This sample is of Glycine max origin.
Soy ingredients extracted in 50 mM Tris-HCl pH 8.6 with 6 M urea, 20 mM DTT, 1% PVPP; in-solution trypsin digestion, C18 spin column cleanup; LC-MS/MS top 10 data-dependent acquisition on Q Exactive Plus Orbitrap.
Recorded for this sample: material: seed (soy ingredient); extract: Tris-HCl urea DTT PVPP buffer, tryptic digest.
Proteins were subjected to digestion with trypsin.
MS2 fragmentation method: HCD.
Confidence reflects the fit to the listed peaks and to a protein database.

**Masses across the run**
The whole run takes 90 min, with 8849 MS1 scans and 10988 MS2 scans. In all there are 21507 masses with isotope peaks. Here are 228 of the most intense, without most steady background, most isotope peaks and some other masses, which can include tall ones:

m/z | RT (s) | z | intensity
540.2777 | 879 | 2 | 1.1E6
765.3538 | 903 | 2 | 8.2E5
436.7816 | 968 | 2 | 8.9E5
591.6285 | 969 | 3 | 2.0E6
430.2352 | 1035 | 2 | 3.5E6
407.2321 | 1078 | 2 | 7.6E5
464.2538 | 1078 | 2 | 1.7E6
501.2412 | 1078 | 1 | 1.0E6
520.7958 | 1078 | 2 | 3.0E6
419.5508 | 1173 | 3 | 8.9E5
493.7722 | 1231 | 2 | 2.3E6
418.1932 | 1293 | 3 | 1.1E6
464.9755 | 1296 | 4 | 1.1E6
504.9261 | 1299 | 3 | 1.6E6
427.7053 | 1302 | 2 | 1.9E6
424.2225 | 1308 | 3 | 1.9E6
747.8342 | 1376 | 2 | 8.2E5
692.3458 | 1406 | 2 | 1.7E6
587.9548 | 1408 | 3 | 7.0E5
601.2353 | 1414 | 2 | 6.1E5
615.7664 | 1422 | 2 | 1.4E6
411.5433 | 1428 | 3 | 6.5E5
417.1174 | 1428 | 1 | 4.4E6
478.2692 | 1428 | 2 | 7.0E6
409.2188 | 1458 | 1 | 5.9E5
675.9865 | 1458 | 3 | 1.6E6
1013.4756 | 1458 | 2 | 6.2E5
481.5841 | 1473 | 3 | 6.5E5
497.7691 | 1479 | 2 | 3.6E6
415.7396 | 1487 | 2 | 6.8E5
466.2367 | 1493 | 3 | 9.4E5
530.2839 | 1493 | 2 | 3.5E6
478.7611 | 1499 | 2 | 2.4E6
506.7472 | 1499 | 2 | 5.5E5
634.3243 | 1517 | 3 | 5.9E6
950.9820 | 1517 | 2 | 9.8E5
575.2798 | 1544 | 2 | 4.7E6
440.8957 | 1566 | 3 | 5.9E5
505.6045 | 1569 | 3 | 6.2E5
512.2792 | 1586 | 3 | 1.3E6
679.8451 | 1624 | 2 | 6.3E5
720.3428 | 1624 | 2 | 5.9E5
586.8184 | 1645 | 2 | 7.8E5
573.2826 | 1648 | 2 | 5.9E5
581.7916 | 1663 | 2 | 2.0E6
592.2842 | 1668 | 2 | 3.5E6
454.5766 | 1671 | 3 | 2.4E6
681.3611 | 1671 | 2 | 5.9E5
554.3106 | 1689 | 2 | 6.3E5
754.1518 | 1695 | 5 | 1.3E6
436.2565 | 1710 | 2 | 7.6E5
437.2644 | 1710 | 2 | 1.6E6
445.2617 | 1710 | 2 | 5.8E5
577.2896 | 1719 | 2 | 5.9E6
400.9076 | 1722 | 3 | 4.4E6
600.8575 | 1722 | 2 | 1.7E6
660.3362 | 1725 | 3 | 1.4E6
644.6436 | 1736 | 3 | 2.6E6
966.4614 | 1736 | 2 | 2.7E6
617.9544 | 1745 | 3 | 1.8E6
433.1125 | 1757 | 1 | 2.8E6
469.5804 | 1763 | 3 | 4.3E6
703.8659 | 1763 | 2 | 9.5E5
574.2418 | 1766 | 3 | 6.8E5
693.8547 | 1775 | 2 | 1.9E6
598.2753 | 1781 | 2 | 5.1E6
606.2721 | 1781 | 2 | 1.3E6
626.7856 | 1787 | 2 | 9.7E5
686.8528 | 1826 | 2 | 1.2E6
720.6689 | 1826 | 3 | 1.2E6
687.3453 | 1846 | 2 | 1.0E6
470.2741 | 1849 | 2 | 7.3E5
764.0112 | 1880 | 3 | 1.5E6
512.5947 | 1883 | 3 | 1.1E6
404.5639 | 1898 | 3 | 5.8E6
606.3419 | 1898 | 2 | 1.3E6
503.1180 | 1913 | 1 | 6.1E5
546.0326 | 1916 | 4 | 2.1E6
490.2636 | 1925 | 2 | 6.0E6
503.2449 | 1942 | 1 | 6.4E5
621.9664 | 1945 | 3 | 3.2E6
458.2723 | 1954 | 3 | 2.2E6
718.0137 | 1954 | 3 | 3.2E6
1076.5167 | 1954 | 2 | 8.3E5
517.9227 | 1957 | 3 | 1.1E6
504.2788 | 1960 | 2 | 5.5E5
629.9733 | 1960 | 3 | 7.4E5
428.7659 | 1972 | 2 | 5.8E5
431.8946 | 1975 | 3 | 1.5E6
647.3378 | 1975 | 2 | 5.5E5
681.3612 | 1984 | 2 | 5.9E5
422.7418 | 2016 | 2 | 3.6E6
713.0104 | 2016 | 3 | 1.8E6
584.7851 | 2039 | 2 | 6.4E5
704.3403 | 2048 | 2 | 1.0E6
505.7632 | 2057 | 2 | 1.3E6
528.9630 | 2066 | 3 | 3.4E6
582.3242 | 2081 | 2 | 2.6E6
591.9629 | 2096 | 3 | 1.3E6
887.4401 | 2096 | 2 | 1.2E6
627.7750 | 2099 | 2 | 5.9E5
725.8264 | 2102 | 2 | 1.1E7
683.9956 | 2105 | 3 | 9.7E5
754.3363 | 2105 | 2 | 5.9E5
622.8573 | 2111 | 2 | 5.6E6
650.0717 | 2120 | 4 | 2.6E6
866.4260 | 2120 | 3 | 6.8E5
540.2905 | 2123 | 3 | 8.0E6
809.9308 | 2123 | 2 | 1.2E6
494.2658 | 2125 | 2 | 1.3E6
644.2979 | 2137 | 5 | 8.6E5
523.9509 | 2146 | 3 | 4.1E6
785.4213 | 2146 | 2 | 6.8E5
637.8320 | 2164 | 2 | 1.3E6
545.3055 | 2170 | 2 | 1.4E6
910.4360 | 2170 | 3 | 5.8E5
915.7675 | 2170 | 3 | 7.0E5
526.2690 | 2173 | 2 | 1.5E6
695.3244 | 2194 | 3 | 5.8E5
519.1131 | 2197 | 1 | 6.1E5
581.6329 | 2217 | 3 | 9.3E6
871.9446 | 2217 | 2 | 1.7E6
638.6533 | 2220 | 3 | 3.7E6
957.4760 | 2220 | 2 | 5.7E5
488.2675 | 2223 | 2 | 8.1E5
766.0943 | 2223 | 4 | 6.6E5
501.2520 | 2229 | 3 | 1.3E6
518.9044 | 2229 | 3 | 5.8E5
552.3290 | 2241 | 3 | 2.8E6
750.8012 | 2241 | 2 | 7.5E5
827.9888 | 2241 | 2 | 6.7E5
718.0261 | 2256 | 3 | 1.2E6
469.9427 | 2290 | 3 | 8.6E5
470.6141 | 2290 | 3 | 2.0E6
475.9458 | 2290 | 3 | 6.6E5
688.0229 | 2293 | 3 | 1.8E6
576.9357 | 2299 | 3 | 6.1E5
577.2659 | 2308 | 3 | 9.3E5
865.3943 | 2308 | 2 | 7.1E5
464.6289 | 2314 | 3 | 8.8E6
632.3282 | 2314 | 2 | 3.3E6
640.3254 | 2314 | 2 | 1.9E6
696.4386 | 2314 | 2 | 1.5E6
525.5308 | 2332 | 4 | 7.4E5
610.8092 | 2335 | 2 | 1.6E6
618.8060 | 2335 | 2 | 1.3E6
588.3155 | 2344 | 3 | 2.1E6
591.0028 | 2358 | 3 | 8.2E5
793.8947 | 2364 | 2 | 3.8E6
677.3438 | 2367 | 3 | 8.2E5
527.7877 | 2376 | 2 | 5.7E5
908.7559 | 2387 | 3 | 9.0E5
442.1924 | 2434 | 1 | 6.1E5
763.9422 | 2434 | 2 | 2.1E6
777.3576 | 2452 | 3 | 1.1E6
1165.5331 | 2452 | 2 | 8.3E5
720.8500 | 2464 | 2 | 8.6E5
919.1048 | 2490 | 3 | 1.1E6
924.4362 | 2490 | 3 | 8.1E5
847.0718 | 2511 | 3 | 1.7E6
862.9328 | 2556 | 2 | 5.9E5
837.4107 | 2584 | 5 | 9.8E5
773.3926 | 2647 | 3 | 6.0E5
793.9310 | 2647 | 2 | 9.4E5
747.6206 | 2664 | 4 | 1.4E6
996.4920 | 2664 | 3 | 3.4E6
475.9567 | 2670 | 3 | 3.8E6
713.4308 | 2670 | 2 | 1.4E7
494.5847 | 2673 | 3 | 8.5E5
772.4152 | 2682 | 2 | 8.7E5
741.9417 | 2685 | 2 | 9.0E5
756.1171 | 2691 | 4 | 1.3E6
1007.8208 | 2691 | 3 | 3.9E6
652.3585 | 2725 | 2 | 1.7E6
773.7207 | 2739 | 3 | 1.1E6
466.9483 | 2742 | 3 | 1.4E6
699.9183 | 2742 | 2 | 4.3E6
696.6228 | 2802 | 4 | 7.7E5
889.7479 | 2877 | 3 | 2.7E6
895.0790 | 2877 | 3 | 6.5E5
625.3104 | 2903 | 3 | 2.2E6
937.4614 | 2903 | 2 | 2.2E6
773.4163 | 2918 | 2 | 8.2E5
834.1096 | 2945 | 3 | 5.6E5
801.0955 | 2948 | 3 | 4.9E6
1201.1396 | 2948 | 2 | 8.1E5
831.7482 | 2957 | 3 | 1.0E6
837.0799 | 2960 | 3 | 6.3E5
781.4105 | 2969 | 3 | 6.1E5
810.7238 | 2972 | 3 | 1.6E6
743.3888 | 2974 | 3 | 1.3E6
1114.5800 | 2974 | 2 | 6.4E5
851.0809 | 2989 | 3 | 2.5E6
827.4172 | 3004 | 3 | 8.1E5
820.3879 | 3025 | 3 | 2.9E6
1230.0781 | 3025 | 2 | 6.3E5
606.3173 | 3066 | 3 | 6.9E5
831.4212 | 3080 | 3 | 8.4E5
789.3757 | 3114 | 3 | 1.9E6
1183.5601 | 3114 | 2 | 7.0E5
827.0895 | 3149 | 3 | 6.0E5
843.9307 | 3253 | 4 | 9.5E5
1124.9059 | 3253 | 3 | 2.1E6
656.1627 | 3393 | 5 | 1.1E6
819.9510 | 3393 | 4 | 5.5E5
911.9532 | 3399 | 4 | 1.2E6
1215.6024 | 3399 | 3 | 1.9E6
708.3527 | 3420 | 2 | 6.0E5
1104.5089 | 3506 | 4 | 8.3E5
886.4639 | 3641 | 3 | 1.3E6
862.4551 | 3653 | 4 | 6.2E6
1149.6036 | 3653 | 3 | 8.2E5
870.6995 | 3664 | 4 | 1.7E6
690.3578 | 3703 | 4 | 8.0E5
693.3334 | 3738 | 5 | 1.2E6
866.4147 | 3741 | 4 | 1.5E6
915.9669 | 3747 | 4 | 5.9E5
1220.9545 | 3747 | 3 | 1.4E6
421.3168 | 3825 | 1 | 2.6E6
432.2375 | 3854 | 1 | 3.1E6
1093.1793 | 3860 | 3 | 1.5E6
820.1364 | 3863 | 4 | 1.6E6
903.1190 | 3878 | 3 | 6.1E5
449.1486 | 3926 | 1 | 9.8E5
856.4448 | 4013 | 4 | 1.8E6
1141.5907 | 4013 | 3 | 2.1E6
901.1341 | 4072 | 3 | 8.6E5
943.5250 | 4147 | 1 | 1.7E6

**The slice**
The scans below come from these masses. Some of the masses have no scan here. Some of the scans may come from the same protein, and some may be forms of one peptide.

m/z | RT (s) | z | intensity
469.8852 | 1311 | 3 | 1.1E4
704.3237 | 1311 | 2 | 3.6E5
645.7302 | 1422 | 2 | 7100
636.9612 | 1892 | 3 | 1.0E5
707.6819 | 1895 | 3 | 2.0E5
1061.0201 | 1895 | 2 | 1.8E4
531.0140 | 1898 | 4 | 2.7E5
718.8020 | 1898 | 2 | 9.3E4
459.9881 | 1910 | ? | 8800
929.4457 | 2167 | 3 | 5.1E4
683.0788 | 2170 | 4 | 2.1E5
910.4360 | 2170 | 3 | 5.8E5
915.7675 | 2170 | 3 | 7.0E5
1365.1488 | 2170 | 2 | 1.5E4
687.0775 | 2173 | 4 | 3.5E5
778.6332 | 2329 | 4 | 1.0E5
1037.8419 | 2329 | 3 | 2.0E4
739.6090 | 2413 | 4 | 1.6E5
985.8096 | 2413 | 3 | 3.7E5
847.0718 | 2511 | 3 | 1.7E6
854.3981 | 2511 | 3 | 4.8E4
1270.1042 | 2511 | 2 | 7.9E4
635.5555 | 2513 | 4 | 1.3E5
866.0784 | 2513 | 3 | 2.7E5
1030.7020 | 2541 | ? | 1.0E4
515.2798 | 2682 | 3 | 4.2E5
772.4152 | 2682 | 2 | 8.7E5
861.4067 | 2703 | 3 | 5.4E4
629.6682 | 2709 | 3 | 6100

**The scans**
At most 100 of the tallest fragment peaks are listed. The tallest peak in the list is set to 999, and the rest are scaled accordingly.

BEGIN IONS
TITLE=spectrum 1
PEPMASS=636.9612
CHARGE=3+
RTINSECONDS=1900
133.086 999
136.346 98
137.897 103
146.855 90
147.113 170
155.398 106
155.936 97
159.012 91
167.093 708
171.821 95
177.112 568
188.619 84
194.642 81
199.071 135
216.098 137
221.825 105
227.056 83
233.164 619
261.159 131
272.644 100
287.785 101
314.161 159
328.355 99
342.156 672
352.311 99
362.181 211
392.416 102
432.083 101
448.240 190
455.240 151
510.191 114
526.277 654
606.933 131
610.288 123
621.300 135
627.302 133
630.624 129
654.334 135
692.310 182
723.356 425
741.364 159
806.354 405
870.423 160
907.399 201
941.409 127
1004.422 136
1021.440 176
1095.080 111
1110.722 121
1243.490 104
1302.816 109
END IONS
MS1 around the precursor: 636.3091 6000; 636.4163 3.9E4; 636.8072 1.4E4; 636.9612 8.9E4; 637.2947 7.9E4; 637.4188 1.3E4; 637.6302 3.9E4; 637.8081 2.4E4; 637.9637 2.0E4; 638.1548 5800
Sequence: H[Carbamidomethyl]FLAQSFNTNEDTAEK 35%; alternatively [Carbamidomethyl]-HFLAQSFNTNEDTAEK 35%
Identified fragments (top candidate): {"147.113": "y1", "167.093": "a1", "216.098": "int(QS)", "233.164": "int(FL-CO)", "261.159": "int(FL)", "314.161": "a2", "342.156": "b2", "362.181": "b6-H2O++", "448.240": "y4", "455.240": "b3", "526.277": "b4", "654.334": "b5", "692.310": "y6", "723.356": "b6-H2O", "741.364": "b6", "806.354": "y7", "870.423": "b7-H2O", "907.399": "y8", "1004.422": "y9-NH3", "1021.440": "y9"}

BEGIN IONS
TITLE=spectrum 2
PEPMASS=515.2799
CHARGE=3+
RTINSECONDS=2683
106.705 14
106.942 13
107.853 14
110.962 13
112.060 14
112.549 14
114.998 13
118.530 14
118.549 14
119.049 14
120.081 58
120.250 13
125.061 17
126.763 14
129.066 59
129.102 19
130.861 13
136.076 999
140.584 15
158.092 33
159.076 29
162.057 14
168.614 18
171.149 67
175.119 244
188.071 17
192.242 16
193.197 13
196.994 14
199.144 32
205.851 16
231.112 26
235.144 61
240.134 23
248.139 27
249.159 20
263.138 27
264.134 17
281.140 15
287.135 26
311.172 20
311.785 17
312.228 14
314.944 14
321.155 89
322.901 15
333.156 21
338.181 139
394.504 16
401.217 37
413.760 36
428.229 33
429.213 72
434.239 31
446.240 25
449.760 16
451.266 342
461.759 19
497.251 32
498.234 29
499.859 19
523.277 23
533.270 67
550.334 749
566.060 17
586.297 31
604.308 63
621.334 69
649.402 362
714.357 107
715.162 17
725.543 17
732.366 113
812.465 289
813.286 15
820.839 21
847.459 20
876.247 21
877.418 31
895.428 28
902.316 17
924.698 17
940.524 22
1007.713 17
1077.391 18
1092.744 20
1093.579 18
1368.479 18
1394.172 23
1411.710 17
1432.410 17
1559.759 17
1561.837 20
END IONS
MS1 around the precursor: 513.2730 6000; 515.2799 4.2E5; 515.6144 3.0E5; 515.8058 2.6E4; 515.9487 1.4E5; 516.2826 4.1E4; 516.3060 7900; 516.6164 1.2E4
Sequence: QFGLSAQYVVLYR 99%
Identified fragments: {"120.081": "Imm-F", "136.076": "Imm-Y", "158.092": "y1-NH3", "159.076": "int(SA)", "171.149": "int(VV-CO)", "175.119": "y1", "199.144": "int(VV)", "235.144": "int(YV-CO)", "248.139": "a2", "263.138": "int(YV)", "287.135": "int(SAQ)", "312.228": "int(VVL)", "321.155": "y2-NH3", "333.156": "b3", "338.181": "y2", "428.229": "b4-H2O", "429.213": "b4-NH3", "434.239": "y3-NH3", "446.240": "b4", "451.266": "y3", "533.270": "b5", "550.334": "y4", "586.297": "b6-H2O", "604.308": "b6", "649.402": "y5", "714.357": "b7-H2O", "732.366": "b7", "812.465": "y6", "877.418": "b8-H2O", "895.428": "b8", "940.524": "y7"}

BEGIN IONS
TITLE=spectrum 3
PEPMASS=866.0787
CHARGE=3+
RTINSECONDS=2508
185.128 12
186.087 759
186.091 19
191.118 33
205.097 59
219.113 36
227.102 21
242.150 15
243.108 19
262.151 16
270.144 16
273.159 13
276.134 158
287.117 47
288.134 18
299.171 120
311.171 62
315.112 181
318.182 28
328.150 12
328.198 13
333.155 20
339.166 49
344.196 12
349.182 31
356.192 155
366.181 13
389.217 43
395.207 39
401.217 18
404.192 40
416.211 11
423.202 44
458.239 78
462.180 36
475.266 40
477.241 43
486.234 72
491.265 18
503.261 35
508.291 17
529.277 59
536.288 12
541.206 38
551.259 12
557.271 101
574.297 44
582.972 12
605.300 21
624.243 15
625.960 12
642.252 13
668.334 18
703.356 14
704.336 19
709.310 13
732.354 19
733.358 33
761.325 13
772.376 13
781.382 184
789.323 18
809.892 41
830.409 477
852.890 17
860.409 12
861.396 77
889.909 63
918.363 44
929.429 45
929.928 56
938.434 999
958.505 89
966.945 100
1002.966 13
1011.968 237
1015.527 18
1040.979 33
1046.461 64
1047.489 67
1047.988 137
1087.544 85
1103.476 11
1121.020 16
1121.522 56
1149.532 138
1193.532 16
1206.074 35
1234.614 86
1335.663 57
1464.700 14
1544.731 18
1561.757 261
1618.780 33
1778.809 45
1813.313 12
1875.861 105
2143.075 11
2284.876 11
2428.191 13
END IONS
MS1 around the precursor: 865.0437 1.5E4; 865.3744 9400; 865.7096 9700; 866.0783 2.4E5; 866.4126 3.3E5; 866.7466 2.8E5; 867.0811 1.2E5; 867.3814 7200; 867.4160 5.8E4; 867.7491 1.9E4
Sequence: [Carbamidomethyl]-GAIGFAFPGC[Carbamidomethyl]PETFEKPQQQSSR 65%
Identified fragments: {"185.128": "int(AI)", "186.087": "b2", "191.118": "int(FA-CO)", "205.097": "int(GF)", "219.113": "int(FA)", "227.102": "int(PE)", "242.150": "int(AIG)", "262.151": "y2", "276.134": "int(GFA)", "299.171": "b3", "315.112": "int(PGC[Carbamidomethyl])", "318.182": "int(IGF)", "328.150": "int(PET)", "328.198": "a4", "349.182": "y3", "356.192": "b4", "366.181": "int(FAF)", "389.217": "int(AIGF)", "423.202": "int(GFAF)", "462.180": "int(FPGC[Carbamidomethyl])", "475.266": "a5", "477.241": "y4", "503.261": "b5", "541.206": "int(PGC[Carbamidomethyl]PE)", "574.297": "b6", "605.300": "y5", "642.252": "int(PGC[Carbamidomethyl]PET)", "668.334": "y11++", "703.356": "b7-H2O", "732.354": "int(PETFEK)", "733.358": "y6", "772.376": "y13-H2O++", "781.382": "y13++", "830.409": "y7", "852.890": "y14-NH3++", "860.409": "precursor-NH3+++", "861.396": "y14++", "889.909": "y15++", "929.429": "y16-H2O++", "929.928": "y16-NH3++", "938.434": "y16++", "958.505": "y8", "1002.966": "y17-H2O++", "1011.968": "y17++", "1047.489": "y18++", "1047.988": "y18++ 13C", "1087.544": "y9", "1121.020": "y19++", "1149.532": "y20++", "1206.074": "y21++", "1234.614": "y10", "1335.663": "y11", "1464.700": "y12", "1544.731": "y13-NH3", "1561.757": "y13", "1778.809": "y15", "1875.861": "y16"}

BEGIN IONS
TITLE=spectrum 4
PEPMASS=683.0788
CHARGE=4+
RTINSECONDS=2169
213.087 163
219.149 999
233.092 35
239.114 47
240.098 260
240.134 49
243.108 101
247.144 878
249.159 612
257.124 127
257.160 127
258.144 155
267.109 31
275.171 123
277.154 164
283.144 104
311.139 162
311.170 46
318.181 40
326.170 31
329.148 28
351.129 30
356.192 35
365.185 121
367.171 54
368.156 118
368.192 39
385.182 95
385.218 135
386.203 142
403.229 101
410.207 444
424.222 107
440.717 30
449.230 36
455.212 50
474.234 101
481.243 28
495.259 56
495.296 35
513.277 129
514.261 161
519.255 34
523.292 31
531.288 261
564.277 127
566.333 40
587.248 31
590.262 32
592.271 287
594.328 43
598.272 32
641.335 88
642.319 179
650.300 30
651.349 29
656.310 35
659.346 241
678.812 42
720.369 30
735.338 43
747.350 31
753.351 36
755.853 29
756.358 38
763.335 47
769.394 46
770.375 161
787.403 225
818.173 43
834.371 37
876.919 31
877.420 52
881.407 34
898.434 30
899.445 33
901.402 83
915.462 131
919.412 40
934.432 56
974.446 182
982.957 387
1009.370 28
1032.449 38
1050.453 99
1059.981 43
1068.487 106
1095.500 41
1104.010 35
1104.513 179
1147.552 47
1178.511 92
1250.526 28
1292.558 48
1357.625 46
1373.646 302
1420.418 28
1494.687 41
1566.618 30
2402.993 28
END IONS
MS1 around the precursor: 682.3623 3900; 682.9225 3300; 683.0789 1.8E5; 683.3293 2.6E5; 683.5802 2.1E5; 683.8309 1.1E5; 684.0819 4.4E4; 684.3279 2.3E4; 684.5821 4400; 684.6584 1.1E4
Sequence: VFYLAGNPDIEHPETMQQQQQQK 99%
Identified fragments: {"213.087": "int(PD)", "219.149": "a2", "239.114": "int(EH-CO)", "243.108": "int(AGN)", "247.144": "b2", "249.159": "int(YL-CO)", "257.124": "int(QQ)", "257.160": "y2-H2O", "258.144": "y2-NH3", "267.109": "int(EH)", "275.171": "y2", "277.154": "int(YL)", "283.144": "int(FY-CO)", "311.139": "int(FY)", "326.170": "int(PDI)", "356.192": "int(LAGN)", "385.182": "int(QQQ)", "385.218": "y3-H2O", "386.203": "y3-NH3", "403.229": "y3", "410.207": "b3", "424.222": "int(FYL)", "455.212": "int(PDIE)", "495.259": "int(FYLA)", "495.296": "a4", "513.277": "y4-H2O", "514.261": "y4-NH3", "523.292": "b4", "531.288": "y4", "566.333": "a5", "587.248": "int(PETMQ)", "592.271": "int(PDIEH)", "594.328": "b5", "642.319": "y5-NH3", "651.349": "b6", "659.346": "y5", "755.853": "y12++", "756.358": "y12++ 13C", "770.375": "y6-NH3", "787.403": "y6", "876.919": "y14++", "877.420": "y22+++", "898.434": "y7-NH3", "899.445": "y7-NH3 13C", "915.462": "y7", "934.432": "y15++", "974.446": "y16-NH3++", "982.957": "y16++", "1059.981": "y18-NH3++", "1068.487": "y18++", "1095.500": "y19-NH3++", "1104.010": "y19++", "1147.552": "y9", "1373.646": "y11"}

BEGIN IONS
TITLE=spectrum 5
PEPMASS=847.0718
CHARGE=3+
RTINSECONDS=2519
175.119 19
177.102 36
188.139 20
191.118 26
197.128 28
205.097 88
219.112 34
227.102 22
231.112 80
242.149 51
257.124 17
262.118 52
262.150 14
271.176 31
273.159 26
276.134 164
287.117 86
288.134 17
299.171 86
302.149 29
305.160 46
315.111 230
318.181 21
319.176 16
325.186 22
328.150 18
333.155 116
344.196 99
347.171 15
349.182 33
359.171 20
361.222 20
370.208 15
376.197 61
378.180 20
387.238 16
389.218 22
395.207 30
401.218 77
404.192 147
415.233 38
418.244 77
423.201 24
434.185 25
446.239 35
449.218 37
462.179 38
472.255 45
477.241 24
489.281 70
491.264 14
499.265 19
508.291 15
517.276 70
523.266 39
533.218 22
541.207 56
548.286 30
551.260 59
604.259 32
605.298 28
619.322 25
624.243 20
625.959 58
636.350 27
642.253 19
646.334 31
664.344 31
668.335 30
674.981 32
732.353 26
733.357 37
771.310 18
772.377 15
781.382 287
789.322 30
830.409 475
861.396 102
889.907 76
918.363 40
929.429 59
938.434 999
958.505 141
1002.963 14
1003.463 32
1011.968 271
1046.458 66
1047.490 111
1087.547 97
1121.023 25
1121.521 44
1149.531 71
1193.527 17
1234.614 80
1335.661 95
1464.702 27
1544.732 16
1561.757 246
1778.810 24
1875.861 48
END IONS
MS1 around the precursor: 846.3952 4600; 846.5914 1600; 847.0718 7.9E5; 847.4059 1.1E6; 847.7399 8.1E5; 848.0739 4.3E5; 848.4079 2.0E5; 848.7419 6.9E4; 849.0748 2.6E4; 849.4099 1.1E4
Sequence: GAIGFAFPGC[Carbamidomethyl]PETFEKPQQQSSR 99%
Identified fragments: {"175.119": "y1", "177.102": "int(GF-CO)", "191.118": "int(FA-CO)", "205.097": "int(GF)", "219.112": "int(FA)", "227.102": "int(PE)", "242.149": "b3", "257.124": "int(QQ)", "262.150": "y2", "271.176": "a4", "276.134": "int(GFA)", "299.171": "b4", "302.149": "int(FPG)", "315.111": "int(PGC[Carbamidomethyl])", "318.181": "int(IGF)", "328.150": "int(PET)", "349.182": "y3", "389.218": "int(AIGF)", "418.244": "a5", "423.201": "int(GFAF)", "446.239": "b5", "462.179": "int(FPGC[Carbamidomethyl])", "477.241": "y4", "489.281": "a6", "499.265": "b6-H2O", "517.276": "b6", "541.207": "int(PGC[Carbamidomethyl]PE)", "604.259": "int(PETFE)", "605.298": "y5", "636.350": "a7", "642.253": "int(PGC[Carbamidomethyl]PET)", "646.334": "b7-H2O", "664.344": "b7", "668.335": "y11++", "732.353": "int(PETFEK)", "733.357": "y6", "772.377": "y13-H2O++", "781.382": "y13++", "830.409": "y7", "861.396": "y14++", "889.907": "y15++", "929.429": "y16-H2O++", "938.434": "y16++", "958.505": "y8", "1002.963": "y17-H2O++", "1003.463": "y17-NH3++", "1011.968": "y17++", "1047.490": "y18++", "1087.547": "y9", "1121.023": "y19++", "1121.521": "y19++ 13C", "1149.531": "y20++", "1234.614": "y10", "1335.661": "y11", "1464.702": "y12", "1544.732": "y13-NH3", "1561.757": "y13", "1778.810": "y15", "1875.861": "y16"}

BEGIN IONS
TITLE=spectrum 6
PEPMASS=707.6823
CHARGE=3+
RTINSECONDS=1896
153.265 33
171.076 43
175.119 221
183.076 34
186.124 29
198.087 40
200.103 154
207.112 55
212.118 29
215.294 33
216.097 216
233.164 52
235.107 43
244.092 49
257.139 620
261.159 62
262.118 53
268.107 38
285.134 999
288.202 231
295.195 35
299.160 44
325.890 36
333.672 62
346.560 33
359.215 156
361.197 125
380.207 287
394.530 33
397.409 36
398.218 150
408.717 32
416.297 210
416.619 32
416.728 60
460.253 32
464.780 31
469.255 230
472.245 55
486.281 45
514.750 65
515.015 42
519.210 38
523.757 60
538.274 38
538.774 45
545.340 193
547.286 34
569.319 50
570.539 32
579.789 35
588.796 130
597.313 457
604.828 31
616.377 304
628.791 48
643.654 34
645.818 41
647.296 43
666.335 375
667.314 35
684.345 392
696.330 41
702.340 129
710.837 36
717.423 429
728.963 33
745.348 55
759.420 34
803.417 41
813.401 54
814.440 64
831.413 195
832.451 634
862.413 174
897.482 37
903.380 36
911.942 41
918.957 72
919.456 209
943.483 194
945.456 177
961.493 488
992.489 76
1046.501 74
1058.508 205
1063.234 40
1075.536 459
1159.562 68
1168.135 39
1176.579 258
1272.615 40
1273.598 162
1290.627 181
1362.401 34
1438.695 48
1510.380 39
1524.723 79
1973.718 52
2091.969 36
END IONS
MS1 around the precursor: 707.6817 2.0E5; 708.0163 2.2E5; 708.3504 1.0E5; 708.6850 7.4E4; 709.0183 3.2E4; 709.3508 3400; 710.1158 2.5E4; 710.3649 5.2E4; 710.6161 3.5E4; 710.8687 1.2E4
Sequence: HFLAQSFNTNEDTAEKLR 99%
Identified fragments: {"175.119": "y1", "198.087": "int(QS-H2O)", "200.103": "int(AQ)", "207.112": "int(SF-CO)", "216.097": "int(QS)", "233.164": "int(FL-CO)", "235.107": "int(SF)", "244.092": "int(NE)", "257.139": "a2", "261.159": "int(FL)", "262.118": "int(FN)", "285.134": "b2", "288.202": "y2", "299.160": "b5++", "333.672": "b6-H2O++", "359.215": "y6++", "380.207": "b3-H2O", "398.218": "b3", "416.297": "y3", "416.728": "y7++", "460.253": "int(FLAQ)", "469.255": "b4", "472.245": "y8-H2O++", "514.750": "b9-H2O++", "523.757": "b9++", "538.274": "y9++", "538.774": "y9++ 13C", "545.340": "y4", "569.319": "a5", "579.789": "y10-H2O++", "588.796": "y10++", "597.313": "b5", "616.377": "y5", "645.818": "y11++", "666.335": "b6-H2O", "667.314": "b6-NH3", "684.345": "b6", "710.837": "y12-NH3++", "717.423": "y6", "803.417": "a7", "813.401": "b7-H2O", "814.440": "y7-H2O", "831.413": "b7", "832.451": "y7", "862.413": "y15++", "918.957": "y16++", "943.483": "y8-H2O", "945.456": "b8", "961.493": "y8", "992.489": "y17++", "1046.501": "b9", "1058.508": "y9-NH3", "1075.536": "y9", "1159.562": "y10-NH3", "1176.579": "y10", "1272.615": "y11-H2O", "1273.598": "y11-NH3", "1290.627": "y11", "1524.723": "y13"}

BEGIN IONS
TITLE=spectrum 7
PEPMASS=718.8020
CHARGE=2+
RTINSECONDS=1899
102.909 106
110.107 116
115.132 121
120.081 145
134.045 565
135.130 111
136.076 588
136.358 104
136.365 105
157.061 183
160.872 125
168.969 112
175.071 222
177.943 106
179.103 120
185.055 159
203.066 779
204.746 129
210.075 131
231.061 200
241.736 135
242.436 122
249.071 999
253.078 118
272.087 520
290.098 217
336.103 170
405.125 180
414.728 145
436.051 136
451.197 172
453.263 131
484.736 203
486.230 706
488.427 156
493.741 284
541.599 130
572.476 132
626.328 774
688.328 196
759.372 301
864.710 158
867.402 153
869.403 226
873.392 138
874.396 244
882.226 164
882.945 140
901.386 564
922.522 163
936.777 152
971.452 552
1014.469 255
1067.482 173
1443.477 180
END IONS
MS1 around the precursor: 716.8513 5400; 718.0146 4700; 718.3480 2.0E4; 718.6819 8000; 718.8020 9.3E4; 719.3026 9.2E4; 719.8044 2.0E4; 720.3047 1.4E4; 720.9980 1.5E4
Sequence: [Carbamidomethyl]-LGPMIGC[Carbamidomethyl]DLSSDD 40%
Identified fragments: {"134.045": "y1", "231.061": "y2-H2O", "249.071": "y2", "272.087": "int(SSD-H2O)", "290.098": "int(SSD)", "336.103": "y3", "405.125": "y4-H2O", "626.328": "b6", "873.392": "a8", "901.386": "b8", "1014.469": "b9"}

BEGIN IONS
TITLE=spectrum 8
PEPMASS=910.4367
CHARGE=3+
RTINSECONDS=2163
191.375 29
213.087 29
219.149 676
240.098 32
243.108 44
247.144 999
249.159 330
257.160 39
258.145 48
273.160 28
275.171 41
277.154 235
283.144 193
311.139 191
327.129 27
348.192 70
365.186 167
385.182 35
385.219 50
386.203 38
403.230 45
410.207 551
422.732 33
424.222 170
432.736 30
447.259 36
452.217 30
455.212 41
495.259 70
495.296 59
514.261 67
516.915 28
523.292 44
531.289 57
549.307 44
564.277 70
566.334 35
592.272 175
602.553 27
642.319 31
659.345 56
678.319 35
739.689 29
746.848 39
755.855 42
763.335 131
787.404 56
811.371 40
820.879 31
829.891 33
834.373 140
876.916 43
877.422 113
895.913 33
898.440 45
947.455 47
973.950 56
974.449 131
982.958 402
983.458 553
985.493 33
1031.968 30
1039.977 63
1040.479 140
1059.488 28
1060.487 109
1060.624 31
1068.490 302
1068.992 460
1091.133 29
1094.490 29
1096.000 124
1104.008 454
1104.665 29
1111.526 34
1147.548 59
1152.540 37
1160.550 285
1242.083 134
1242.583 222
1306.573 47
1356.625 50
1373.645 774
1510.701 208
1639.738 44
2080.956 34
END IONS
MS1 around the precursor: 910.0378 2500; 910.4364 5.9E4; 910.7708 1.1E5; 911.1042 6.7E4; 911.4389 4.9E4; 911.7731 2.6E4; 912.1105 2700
The same neutral mass as scan 4, in a different charge state and at about the same time. Shared peaks include scan 4's y6, y9, y11, y12++, y14++, y16++, y18++ and y19++.
Sequence: VFYLAGNPDIEHPETMQQQQQQK 99%
Identified fragments: {"213.087": "int(PD)", "219.149": "a2", "243.108": "int(AGN)", "247.144": "b2", "249.159": "int(YL-CO)", "257.160": "y2-H2O", "258.145": "y2-NH3", "275.171": "y2", "277.154": "int(YL)", "283.144": "int(FY-CO)", "311.139": "int(FY)", "327.129": "int(NPD)", "348.192": "int(YLA)", "385.182": "int(QQQ)", "385.219": "y3-H2O", "386.203": "y3-NH3", "403.230": "y3", "410.207": "b3", "424.222": "int(FYL)", "455.212": "int(PDIE)", "495.259": "int(FYLA)", "495.296": "a4", "514.261": "y4-NH3", "523.292": "b4", "531.289": "y4", "592.272": "int(PDIEH)", "642.319": "y5-NH3", "659.345": "y5", "678.319": "y11-H2O++", "746.848": "y12-H2O++", "755.855": "y12++", "787.404": "y6", "811.371": "y13-H2O++", "876.916": "y14++", "898.440": "y7-NH3", "973.950": "y16-H2O++", "974.449": "y16-NH3++", "982.958": "y16++", "983.458": "y16++ 13C", "1039.977": "y17++", "1040.479": "y17++ 13C", "1059.488": "y18-H2O++", "1068.490": "y18++", "1068.992": "y18++ 13C", "1104.008": "y19++", "1147.548": "y9", "1160.550": "y20++", "1242.083": "y21++", "1242.583": "y21++ 13C", "1356.625": "y11-NH3", "1373.645": "y11", "1510.701": "y12", "1639.738": "y13"}

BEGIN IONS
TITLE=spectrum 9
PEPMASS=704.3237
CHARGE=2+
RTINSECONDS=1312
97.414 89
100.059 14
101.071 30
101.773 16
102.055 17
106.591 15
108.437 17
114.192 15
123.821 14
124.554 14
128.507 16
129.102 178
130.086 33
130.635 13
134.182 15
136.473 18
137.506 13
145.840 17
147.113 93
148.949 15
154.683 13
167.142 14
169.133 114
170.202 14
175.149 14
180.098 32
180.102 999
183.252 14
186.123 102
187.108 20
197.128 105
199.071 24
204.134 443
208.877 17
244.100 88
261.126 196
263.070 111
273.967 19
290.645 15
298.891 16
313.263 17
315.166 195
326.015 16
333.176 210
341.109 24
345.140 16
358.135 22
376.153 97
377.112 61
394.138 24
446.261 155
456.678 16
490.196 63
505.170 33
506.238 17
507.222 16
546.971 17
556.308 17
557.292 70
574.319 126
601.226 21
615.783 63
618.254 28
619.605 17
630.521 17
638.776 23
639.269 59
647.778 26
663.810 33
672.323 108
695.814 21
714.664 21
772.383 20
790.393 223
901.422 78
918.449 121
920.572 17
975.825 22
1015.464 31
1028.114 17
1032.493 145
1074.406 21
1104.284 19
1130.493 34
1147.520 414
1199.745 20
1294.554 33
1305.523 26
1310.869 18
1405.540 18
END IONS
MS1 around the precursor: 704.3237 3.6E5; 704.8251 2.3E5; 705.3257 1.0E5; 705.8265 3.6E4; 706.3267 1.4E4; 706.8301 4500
Sequence: IM[Oxidation]DNQSEQLEGK 99%
Identified fragments: {"101.071": "Imm-Q", "102.055": "Imm-E", "129.102": "y1-H2O", "130.086": "y1-NH3", "147.113": "y1", "186.123": "y2-H2O", "187.108": "y2-NH3", "197.128": "b2-CH4SO", "204.134": "y2", "261.126": "b2", "263.070": "int(M[Oxidation]D)", "315.166": "y3-H2O", "333.176": "y3", "345.140": "int(QSE)", "358.135": "int(DNQ)", "376.153": "b3", "377.112": "int(M[Oxidation]DN)", "446.261": "y4", "490.196": "b4", "505.170": "int(M[Oxidation]DNQ)", "556.308": "y5-H2O", "557.292": "y5-NH3", "574.319": "y5", "601.226": "b5-NH3", "615.783": "y11-CH4SO++", "618.254": "b5", "638.776": "y11-H2O++", "639.269": "y11-NH3++", "647.778": "y11++", "672.323": "precursor-CH4SO++", "695.814": "precursor-NH3++", "772.383": "y7-H2O", "790.393": "y7", "901.422": "y8-NH3", "918.449": "y8", "1015.464": "y9-NH3", "1032.493": "y9", "1130.493": "y10-NH3", "1147.520": "y10", "1294.554": "y11"}

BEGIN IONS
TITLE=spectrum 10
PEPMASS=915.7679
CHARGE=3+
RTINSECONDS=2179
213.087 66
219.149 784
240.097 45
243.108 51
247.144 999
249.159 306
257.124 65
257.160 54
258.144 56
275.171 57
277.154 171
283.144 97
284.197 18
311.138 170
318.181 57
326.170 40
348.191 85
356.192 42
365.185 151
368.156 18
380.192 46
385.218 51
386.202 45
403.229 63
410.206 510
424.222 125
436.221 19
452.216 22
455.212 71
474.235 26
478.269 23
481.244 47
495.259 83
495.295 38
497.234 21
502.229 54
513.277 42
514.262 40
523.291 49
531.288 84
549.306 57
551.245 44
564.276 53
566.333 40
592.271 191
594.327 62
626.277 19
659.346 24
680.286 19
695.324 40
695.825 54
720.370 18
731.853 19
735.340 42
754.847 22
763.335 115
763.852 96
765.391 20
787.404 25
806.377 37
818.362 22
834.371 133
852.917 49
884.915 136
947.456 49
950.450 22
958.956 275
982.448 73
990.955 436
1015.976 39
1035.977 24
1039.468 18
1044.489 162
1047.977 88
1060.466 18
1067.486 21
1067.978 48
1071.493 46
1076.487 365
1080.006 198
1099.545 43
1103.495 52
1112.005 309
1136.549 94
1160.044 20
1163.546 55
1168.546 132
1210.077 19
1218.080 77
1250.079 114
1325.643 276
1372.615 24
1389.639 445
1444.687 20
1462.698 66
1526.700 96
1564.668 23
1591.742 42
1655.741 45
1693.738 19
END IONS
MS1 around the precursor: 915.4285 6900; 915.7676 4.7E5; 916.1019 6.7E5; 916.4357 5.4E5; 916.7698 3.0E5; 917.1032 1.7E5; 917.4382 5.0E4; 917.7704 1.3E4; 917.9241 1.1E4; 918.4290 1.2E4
Relative to scan 8, the neutral mass is about 15.99 Da heavier. Recurring here: that scan's b2, b3, b4, y2, y3, y4, y5 and y6. Shifted by that mass, divided by the ion's charge: scan 8's y9 to 1163.546, y11 to 1389.639, y12 to 1526.700, y12++ to 763.852, y13 to 1655.741.
Sequence: VFYLAGNPDIEHPETM[Oxidation]QQQQQQK 99%
Identified fragments: {"213.087": "int(PD)", "219.149": "a2", "243.108": "int(AGN)", "247.144": "b2", "249.159": "int(YL-CO)", "257.124": "int(QQ)", "257.160": "y2-H2O", "258.144": "y2-NH3", "275.171": "y2", "277.154": "int(YL)", "283.144": "int(FY-CO)", "311.138": "int(FY)", "326.170": "int(PDI)", "348.191": "int(YLA)", "356.192": "int(LAGN)", "380.192": "int(IEH)", "385.218": "y3-H2O", "386.202": "y3-NH3", "403.229": "y3", "410.206": "b3", "424.222": "int(FYL)", "455.212": "int(PDIE)", "495.259": "int(FYLA)", "495.295": "a4", "513.277": "y4-H2O", "514.262": "y4-NH3", "523.291": "b4", "531.288": "y4", "566.333": "a5", "592.271": "int(PDIEH)", "594.327": "b5", "659.346": "y5", "695.324": "y11++", "695.825": "y11++ 13C", "731.853": "y12-CH4SO++", "754.847": "y12-H2O++", "763.852": "y12++", "765.391": "b7", "787.404": "y6", "852.917": "y14-CH4SO++", "884.915": "y14++", "958.956": "y16-CH4SO++", "982.448": "y16-NH3++", "990.955": "y16++", "1015.976": "y17-CH4SO++", "1039.468": "y17-NH3++", "1044.489": "y18-CH4SO++", "1047.977": "y17++", "1067.486": "y18-H2O++", "1067.978": "y18-NH3++", "1076.487": "y18++", "1080.006": "y19-CH4SO++", "1099.545": "y9-CH4SO", "1103.495": "y19-NH3++", "1112.005": "y19++", "1136.549": "y20-CH4SO++", "1160.044": "y20-NH3++", "1163.546": "y9", "1168.546": "y20++", "1218.080": "y21-CH4SO++", "1250.079": "y21++", "1325.643": "y11-CH4SO", "1372.615": "y11-NH3", "1389.639": "y11", "1462.698": "y12-CH4SO", "1526.700": "y12", "1591.742": "y13-CH4SO", "1655.741": "y13"}

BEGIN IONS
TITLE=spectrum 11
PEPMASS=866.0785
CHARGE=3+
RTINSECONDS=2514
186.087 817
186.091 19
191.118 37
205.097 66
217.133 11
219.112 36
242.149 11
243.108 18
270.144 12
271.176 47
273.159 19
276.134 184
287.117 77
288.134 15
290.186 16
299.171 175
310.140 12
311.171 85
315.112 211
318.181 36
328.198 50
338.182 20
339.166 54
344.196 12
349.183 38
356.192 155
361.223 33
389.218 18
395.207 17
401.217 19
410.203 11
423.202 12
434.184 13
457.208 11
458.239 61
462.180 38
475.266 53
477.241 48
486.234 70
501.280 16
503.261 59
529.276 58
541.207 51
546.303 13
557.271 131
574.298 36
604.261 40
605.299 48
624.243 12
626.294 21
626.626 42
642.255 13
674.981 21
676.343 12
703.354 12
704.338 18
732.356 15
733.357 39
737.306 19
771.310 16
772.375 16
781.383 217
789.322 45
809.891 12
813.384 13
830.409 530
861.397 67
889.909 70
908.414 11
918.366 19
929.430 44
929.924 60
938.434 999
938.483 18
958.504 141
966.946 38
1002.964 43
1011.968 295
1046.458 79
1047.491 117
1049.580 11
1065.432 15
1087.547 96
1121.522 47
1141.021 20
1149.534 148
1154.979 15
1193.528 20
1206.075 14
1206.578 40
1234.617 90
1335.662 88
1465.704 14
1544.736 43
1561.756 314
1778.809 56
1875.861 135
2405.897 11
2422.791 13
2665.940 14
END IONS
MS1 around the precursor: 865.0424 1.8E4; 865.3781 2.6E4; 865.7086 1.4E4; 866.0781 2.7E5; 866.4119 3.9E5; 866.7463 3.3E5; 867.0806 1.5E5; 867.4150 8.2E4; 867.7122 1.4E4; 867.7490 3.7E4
Relative to scan 5, the neutral mass is about 57.02 Da heavier. The peaks in common include scan 5's y14++, y15, y15++, y16, y16++, y17++, y18++ and y20++. Moved by the same mass: scan 5's b3 to 299.171, b4 to 356.192, b5 to 503.261, b6 to 574.298.
Sequence: [Carbamidomethyl]-GAIGFAFPGC[Carbamidomethyl]PETFEKPQQQSSR 60%
Identified fragments: {"186.087": "b2", "191.118": "int(FA-CO)", "205.097": "int(GF)", "219.112": "int(FA)", "242.149": "int(AIG)", "271.176": "a3", "276.134": "int(GFA)", "299.171": "b3", "315.112": "int(PGC[Carbamidomethyl])", "318.181": "int(IGF)", "328.198": "a4", "338.182": "b4-H2O", "349.183": "y3", "356.192": "b4", "389.218": "int(AIGF)", "423.202": "int(GFAF)", "462.180": "int(FPGC[Carbamidomethyl])", "475.266": "a5", "477.241": "y4", "503.261": "b5", "541.207": "int(PGC[Carbamidomethyl]PE)", "546.303": "a6", "574.298": "b6", "604.261": "int(PETFE)", "605.299": "y5", "642.255": "int(PGC[Carbamidomethyl]PET)", "703.354": "b7-H2O", "732.356": "int(PETFEK)", "733.357": "y6", "772.375": "y13-H2O++", "781.383": "y13++", "813.384": "y7-NH3", "830.409": "y7", "861.397": "y14++", "889.909": "y15++", "929.430": "y16-H2O++", "929.924": "y16-NH3++", "938.434": "y16++", "958.504": "y8", "1002.964": "y17-H2O++", "1011.968": "y17++", "1047.491": "y18++", "1087.547": "y9", "1141.021": "y20-NH3++", "1149.534": "y20++", "1206.075": "y21++", "1206.578": "y21++ 13C", "1234.617": "y10", "1335.662": "y11", "1544.736": "y13-NH3", "1561.756": "y13", "1778.809": "y15", "1875.861": "y16"}

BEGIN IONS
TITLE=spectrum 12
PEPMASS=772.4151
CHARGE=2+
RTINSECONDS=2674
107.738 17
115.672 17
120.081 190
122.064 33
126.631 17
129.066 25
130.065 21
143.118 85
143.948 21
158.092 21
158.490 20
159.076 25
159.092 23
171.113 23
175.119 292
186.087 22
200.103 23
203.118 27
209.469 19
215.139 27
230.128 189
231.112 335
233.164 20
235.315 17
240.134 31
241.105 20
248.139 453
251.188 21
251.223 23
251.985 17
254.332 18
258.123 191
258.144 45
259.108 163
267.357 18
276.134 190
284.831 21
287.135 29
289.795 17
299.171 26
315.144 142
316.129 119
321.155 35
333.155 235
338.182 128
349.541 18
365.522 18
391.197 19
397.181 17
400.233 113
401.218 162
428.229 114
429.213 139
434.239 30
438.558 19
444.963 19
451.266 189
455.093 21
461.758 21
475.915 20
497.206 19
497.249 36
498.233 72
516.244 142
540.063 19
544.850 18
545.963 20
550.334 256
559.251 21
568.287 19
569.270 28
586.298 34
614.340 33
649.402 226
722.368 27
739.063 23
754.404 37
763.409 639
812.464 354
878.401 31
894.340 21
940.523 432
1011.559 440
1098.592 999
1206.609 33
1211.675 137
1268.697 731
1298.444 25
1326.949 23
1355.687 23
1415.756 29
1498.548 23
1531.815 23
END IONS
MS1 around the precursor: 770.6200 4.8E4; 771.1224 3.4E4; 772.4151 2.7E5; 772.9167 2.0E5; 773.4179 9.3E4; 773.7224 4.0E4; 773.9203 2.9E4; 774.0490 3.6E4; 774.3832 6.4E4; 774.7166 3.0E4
The same neutral mass as scan 2, at another charge and at about the same time. Shared peaks include scan 2's b3, y1, y2, y3, y4, y5, y6 and y7.
Sequence: QFGLSAQYVVLYR 99%
Identified fragments: {"120.081": "Imm-F", "143.118": "int(GL-CO)", "158.092": "y1-NH3", "159.076": "int(SA)", "171.113": "int(GL)", "175.119": "y1", "200.103": "int(AQ)", "240.134": "int(GLS-H2O)", "248.139": "a2", "258.123": "b2-H2O", "258.144": "int(GLS)", "259.108": "b2-NH3", "276.134": "b2", "287.135": "int(SAQ)", "315.144": "b3-H2O", "316.129": "b3-NH3", "321.155": "y2-NH3", "333.155": "b3", "338.182": "y2", "391.197": "int(QYV)", "428.229": "b4-H2O", "429.213": "b4-NH3", "434.239": "y3-NH3", "451.266": "y3", "516.244": "b5-NH3", "550.334": "y4", "586.298": "b6-H2O", "649.402": "y5", "763.409": "precursor-H2O++", "812.464": "y6", "878.401": "b8-NH3", "940.523": "y7", "1011.559": "y8", "1098.592": "y9", "1211.675": "y10", "1268.697": "y11", "1415.756": "y12"}

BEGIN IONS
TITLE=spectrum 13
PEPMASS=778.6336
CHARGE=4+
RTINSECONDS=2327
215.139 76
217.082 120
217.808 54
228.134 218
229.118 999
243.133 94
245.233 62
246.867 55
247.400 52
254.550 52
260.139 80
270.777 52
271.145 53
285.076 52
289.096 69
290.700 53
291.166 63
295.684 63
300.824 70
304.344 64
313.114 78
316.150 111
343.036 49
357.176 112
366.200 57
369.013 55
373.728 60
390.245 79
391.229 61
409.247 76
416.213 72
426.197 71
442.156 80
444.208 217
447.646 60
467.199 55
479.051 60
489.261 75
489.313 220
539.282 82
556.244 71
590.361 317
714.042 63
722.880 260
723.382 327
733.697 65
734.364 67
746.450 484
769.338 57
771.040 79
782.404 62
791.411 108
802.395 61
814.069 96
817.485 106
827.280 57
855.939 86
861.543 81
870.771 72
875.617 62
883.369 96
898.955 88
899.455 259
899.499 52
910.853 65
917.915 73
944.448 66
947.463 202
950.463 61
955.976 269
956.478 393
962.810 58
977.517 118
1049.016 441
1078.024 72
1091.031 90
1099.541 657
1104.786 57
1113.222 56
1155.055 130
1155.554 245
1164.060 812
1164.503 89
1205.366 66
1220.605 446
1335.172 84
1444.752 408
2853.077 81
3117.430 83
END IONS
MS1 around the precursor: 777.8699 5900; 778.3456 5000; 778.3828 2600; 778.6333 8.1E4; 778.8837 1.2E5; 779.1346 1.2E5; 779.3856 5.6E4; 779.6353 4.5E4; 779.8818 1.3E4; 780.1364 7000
Sequence: VESEGGLIETWNSQHPELQC[Carbamidomethyl]AGVTVSKR 99%
Identified fragments: {"215.139": "int(IE-CO)", "217.082": "int(ES)", "228.134": "int(GGL)", "229.118": "b2", "243.133": "int(IE)", "289.096": "int(QC[Carbamidomethyl])", "295.684": "y5++", "316.150": "b3", "357.176": "int(EGGL)", "373.728": "y7++", "390.245": "y3", "409.247": "y8++", "467.199": "int(NSQH)", "489.261": "y9++", "489.313": "y4", "590.361": "y5", "722.880": "y13++", "723.382": "y13++ 13C", "746.450": "y7", "782.404": "y14-H2O++", "791.411": "y14++", "814.069": "y21+++", "817.485": "y8", "870.771": "y23+++", "898.955": "y16++", "947.463": "y17-NH3++", "955.976": "y17++", "956.478": "y17++ 13C", "977.517": "y9", "1049.016": "y18++", "1091.031": "y19-NH3++", "1099.541": "y19++", "1155.055": "y20-H2O++", "1155.554": "y20-NH3++", "1164.060": "y20++", "1220.605": "y21++", "1444.752": "y13"}

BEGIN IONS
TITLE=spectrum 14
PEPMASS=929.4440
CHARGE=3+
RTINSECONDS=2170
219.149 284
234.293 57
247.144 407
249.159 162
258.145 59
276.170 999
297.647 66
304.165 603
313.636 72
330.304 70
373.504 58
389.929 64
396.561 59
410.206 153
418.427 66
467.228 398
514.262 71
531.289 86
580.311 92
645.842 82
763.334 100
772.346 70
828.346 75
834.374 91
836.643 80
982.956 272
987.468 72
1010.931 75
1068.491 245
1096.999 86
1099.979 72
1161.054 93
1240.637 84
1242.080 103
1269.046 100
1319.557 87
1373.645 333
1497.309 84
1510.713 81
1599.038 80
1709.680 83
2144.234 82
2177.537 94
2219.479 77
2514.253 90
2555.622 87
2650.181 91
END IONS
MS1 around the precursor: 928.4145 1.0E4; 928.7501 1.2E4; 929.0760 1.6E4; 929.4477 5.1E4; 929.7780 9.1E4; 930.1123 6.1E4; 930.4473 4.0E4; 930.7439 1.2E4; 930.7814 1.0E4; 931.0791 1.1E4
Sequence: [Carbamidomethyl]-VFYLAGNPDIEHPETMQQQQQQK 35%
Identified fragments: {"258.145": "y2-NH3", "276.170": "a2", "304.165": "b2", "467.228": "b3", "514.262": "y4-NH3", "531.289": "y4", "580.311": "b4", "982.956": "y16++", "1068.491": "y18++", "1242.080": "y21++", "1373.645": "y11", "1510.713": "b13"}

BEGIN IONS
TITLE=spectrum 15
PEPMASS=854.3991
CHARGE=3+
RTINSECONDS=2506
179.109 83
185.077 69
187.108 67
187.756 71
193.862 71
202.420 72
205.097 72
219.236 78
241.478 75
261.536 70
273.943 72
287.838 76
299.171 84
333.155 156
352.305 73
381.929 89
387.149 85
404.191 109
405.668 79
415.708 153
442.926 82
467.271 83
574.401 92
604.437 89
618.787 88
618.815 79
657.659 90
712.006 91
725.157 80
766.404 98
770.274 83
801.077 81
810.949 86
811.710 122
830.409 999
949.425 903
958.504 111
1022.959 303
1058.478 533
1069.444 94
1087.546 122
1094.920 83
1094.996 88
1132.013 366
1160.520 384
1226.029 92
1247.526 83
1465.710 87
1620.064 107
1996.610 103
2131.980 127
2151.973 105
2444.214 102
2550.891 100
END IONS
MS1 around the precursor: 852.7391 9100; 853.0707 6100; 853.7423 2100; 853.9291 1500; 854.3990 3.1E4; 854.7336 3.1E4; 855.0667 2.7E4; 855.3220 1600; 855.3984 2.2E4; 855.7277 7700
Sequence: GAIGFAFPGC[Carbamidomethyl]PETFEKPQQQSSR with a sodium ion in place of a proton (+21.982 Da) (unlocalised) 40%
Identified fragments: {"205.097": "int(GF)", "299.171": "b4", "415.708": "y7++", "811.710": "y21+++", "830.409": "y7", "949.425": "y16++", "958.504": "y8", "1022.959": "y17++", "1058.478": "y18++", "1087.546": "y9", "1132.013": "y19++", "1160.520": "y20++"}

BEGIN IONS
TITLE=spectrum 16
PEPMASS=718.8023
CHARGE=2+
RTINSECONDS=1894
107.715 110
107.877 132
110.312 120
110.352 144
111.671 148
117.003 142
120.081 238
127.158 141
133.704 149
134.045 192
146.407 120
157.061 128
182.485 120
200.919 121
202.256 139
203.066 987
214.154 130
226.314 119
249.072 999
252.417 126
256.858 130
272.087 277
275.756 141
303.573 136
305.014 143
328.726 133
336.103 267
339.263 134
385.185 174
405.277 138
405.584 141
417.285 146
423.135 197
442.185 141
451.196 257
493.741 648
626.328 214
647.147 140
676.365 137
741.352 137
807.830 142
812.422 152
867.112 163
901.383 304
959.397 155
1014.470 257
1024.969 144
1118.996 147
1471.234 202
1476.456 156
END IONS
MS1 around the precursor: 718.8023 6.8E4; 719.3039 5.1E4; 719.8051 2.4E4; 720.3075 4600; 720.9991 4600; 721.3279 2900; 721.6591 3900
Sequence: [Carbamidomethyl]-LGPMIGC[Carbamidomethyl]DLSSDD 40%
Identified fragments: {"134.045": "y1", "249.072": "y2", "336.103": "y3", "423.135": "y4", "626.328": "b6", "901.383": "b8", "1014.470": "b9"}

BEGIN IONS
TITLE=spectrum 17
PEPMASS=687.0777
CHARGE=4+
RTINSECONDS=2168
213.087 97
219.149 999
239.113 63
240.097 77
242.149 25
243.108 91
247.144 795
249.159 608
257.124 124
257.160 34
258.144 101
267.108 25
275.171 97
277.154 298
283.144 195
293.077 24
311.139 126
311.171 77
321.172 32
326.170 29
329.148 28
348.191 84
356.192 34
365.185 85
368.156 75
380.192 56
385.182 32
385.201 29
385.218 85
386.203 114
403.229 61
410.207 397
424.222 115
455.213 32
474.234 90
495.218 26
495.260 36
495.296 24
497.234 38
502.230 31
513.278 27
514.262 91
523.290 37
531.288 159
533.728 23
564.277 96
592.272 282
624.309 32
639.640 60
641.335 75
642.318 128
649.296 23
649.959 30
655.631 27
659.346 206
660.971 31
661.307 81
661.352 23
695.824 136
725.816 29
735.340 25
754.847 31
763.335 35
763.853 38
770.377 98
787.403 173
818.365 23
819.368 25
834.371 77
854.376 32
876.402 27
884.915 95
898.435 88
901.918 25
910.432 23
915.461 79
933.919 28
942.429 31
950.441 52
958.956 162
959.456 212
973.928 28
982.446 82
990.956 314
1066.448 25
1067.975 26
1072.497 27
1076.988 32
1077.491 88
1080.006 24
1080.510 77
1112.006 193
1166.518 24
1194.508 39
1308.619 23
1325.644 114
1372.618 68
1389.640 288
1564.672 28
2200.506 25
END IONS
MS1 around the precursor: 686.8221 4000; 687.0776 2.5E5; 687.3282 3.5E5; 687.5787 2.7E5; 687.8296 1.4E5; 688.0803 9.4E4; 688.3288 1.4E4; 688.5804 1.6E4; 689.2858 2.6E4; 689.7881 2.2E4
Same neutral mass as scan 10, at another charge and at about the same time. Shared peaks include scan 10's y4, y5, y6, y11, y12++, y14++, y16++ and y19++.
Sequence: VFYLAGNPDIEHPETM[Oxidation]QQQQQQK 99%
Identified fragments: {"213.087": "int(PD)", "219.149": "a2", "239.113": "int(EH-CO)", "242.149": "int(LAG)", "243.108": "int(AGN)", "247.144": "b2", "249.159": "int(YL-CO)", "257.124": "int(QQ)", "257.160": "y2-H2O", "258.144": "y2-NH3", "267.108": "int(EH)", "275.171": "y2", "277.154": "int(YL)", "283.144": "int(FY-CO)", "311.139": "int(FY)", "326.170": "int(PDI)", "348.191": "int(YLA)", "356.192": "int(LAGN)", "380.192": "int(IEH)", "385.182": "int(QQQ)", "385.218": "y3-H2O", "386.203": "y3-NH3", "403.229": "y3", "410.207": "b3", "424.222": "int(FYL)", "455.213": "int(PDIE)", "495.218": "int(DIEH)", "495.260": "int(FYLA)", "495.296": "a4", "513.278": "y4-H2O", "514.262": "y4-NH3", "523.290": "b4", "531.288": "y4", "592.272": "int(PDIEH)", "642.318": "y5-NH3", "659.346": "y5", "660.971": "y16+++", "754.847": "y12-H2O++", "763.853": "y12++", "770.377": "y6-NH3", "787.403": "y6", "819.368": "y13-H2O++", "876.402": "y14-NH3++", "884.915": "y14++", "898.435": "y7-NH3", "910.432": "y15-CH4SO++", "915.461": "y7", "933.919": "y15-NH3++", "942.429": "y15++", "958.956": "y16-CH4SO++", "959.456": "b9-H2O", "982.446": "y16-NH3++", "990.956": "y16++", "1067.975": "y18-NH3++", "1080.006": "y19-CH4SO++", "1112.006": "y19++", "1325.644": "y11-CH4SO", "1372.618": "y11-NH3", "1389.640": "y11"}

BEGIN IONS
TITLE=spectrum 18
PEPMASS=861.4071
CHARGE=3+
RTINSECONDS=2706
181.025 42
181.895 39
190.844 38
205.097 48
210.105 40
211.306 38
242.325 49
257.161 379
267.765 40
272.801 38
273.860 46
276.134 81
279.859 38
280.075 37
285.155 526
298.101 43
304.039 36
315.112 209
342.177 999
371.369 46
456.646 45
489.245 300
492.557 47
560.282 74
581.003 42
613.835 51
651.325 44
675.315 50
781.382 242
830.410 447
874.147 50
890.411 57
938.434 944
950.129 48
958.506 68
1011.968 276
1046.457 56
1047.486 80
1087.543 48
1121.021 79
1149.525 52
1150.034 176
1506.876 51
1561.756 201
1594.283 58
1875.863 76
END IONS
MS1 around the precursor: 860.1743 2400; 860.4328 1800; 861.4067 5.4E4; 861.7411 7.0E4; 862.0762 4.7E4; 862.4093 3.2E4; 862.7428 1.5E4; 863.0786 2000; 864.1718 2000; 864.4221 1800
Sequence: [Carbamyl]-GAIGFAFPGC[Carbamidomethyl]PETFEKPQQQSSR 40%
Identified fragments: {"205.097": "int(GF)", "257.161": "a3", "276.134": "int(GFA)", "285.155": "b3", "315.112": "int(PGC[Carbamidomethyl])", "342.177": "b4", "489.245": "b5", "560.282": "b6", "781.382": "y13++", "830.410": "y7", "938.434": "y16++", "958.506": "y8", "1011.968": "y17++", "1047.486": "y18++", "1087.543": "y9", "1121.021": "y19++", "1149.525": "y20++", "1561.756": "y13", "1875.863": "y16"}

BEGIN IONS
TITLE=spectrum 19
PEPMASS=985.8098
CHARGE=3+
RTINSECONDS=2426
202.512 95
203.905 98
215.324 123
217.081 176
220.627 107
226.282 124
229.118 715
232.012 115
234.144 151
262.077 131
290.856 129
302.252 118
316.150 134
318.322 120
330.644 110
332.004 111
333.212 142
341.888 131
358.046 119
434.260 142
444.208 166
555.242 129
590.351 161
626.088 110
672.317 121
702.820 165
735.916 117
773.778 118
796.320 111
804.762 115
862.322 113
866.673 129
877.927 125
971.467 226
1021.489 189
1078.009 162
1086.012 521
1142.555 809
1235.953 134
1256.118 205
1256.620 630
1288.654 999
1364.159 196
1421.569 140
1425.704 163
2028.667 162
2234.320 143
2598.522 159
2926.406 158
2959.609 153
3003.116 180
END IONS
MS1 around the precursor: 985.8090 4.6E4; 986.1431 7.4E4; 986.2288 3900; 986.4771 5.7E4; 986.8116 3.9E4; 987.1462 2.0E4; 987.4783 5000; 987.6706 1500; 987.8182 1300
Relative to scan 13, this peptide measures about 156.10 Da lighter. Shared peaks include scan 13's b2 and b3. Shifted by that mass: scan 13's y3 to 234.144 (y2 here), y4 to 333.212 (y3 here), y5 to 434.260 (y4 here), y7 to 590.351 (y6 here), y13 to 1288.654 (y12 here).
Sequence: VESEGGLIETWNSQHPELQC[Carbamidomethyl]AGVTVSK 99%
Identified fragments: {"217.081": "int(ES)", "229.118": "b2", "234.144": "y2", "316.150": "b3", "333.212": "y3", "434.260": "y4", "590.351": "y6", "672.317": "b7", "877.927": "y16++", "1021.489": "y18++", "1086.012": "y19++", "1142.555": "y20++", "1256.118": "y23++", "1288.654": "y12", "1364.159": "y25++", "1425.704": "y13"}

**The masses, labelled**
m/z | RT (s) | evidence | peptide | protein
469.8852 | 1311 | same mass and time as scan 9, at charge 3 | IM[Oxidation]DNQSEQLEGK | Napin-type 2S albumin 1 (Q9ZNZ4)
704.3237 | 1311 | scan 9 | IM[Oxidation]DNQSEQLEGK | Napin-type 2S albumin 1 (Q9ZNZ4)
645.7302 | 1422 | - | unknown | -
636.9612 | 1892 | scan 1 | H[Carbamidomethyl]FLAQSFNTNEDTAEK (only a guess) | GY5, if the peptide is right
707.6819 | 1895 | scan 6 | HFLAQSFNTNEDTAEKLR | GY5
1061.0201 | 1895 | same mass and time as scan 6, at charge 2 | HFLAQSFNTNEDTAEKLR | GY5
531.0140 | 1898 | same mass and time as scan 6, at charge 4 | HFLAQSFNTNEDTAEKLR | GY5
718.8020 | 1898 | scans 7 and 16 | [Carbamidomethyl]-LGPMIGC[Carbamidomethyl]DLSSDD (only a guess) | Napin-type 2S albumin 1 (Q9ZNZ4), if the peptide is right
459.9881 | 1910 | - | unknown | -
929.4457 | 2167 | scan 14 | [Carbamidomethyl]-VFYLAGNPDIEHPETMQQQQQQK (only a guess) | GY5, if the peptide is right
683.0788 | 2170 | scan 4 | VFYLAGNPDIEHPETMQQQQQQK | GY5
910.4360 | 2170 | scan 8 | VFYLAGNPDIEHPETMQQQQQQK | GY5
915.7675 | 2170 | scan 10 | VFYLAGNPDIEHPETM[Oxidation]QQQQQQK | GY5
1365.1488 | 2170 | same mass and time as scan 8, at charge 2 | VFYLAGNPDIEHPETMQQQQQQK | GY5
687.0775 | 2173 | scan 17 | VFYLAGNPDIEHPETM[Oxidation]QQQQQQK | GY5
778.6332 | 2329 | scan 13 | VESEGGLIETWNSQHPELQC[Carbamidomethyl]AGVTVSKR | GY5
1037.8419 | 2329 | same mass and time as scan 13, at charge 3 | VESEGGLIETWNSQHPELQC[Carbamidomethyl]AGVTVSKR | GY5
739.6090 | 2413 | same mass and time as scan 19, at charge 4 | VESEGGLIETWNSQHPELQC[Carbamidomethyl]AGVTVSK | GY5
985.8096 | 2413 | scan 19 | VESEGGLIETWNSQHPELQC[Carbamidomethyl]AGVTVSK | GY5
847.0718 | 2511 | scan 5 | GAIGFAFPGC[Carbamidomethyl]PETFEKPQQQSSR | GY5
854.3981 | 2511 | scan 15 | GAIGFAFPGC[Carbamidomethyl]PETFEKPQQQSSR plus a sodium ion in place of a proton (+21.982 Da), site not determined (only a guess) | GY5, if the peptide is right
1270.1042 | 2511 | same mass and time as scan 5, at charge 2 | GAIGFAFPGC[Carbamidomethyl]PETFEKPQQQSSR | GY5
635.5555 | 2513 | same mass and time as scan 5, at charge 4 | GAIGFAFPGC[Carbamidomethyl]PETFEKPQQQSSR | GY5
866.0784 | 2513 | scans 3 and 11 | [Carbamidomethyl]-GAIGFAFPGC[Carbamidomethyl]PETFEKPQQQSSR (uncertain) | GY5, if the peptide is right
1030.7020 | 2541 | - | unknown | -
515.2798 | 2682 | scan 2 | QFGLSAQYVVLYR | GY5
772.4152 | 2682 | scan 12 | QFGLSAQYVVLYR | GY5
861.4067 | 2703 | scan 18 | [Carbamyl]-GAIGFAFPGC[Carbamidomethyl]PETFEKPQQQSSR (only a guess) | GY5, if the peptide is right
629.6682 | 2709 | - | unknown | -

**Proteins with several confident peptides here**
- Scans 2, 4, 5, 6, 8, 10, 12, 13, 17 and 19: 6 peptides of Glycinin G5 (GY5, P04347). These scans cover residues 47-74, 100-122, 186-208, 235-252 and 388-400 of its 516 residues. Scans 1, 3, 11, 14, 15 and 18 may belong here too.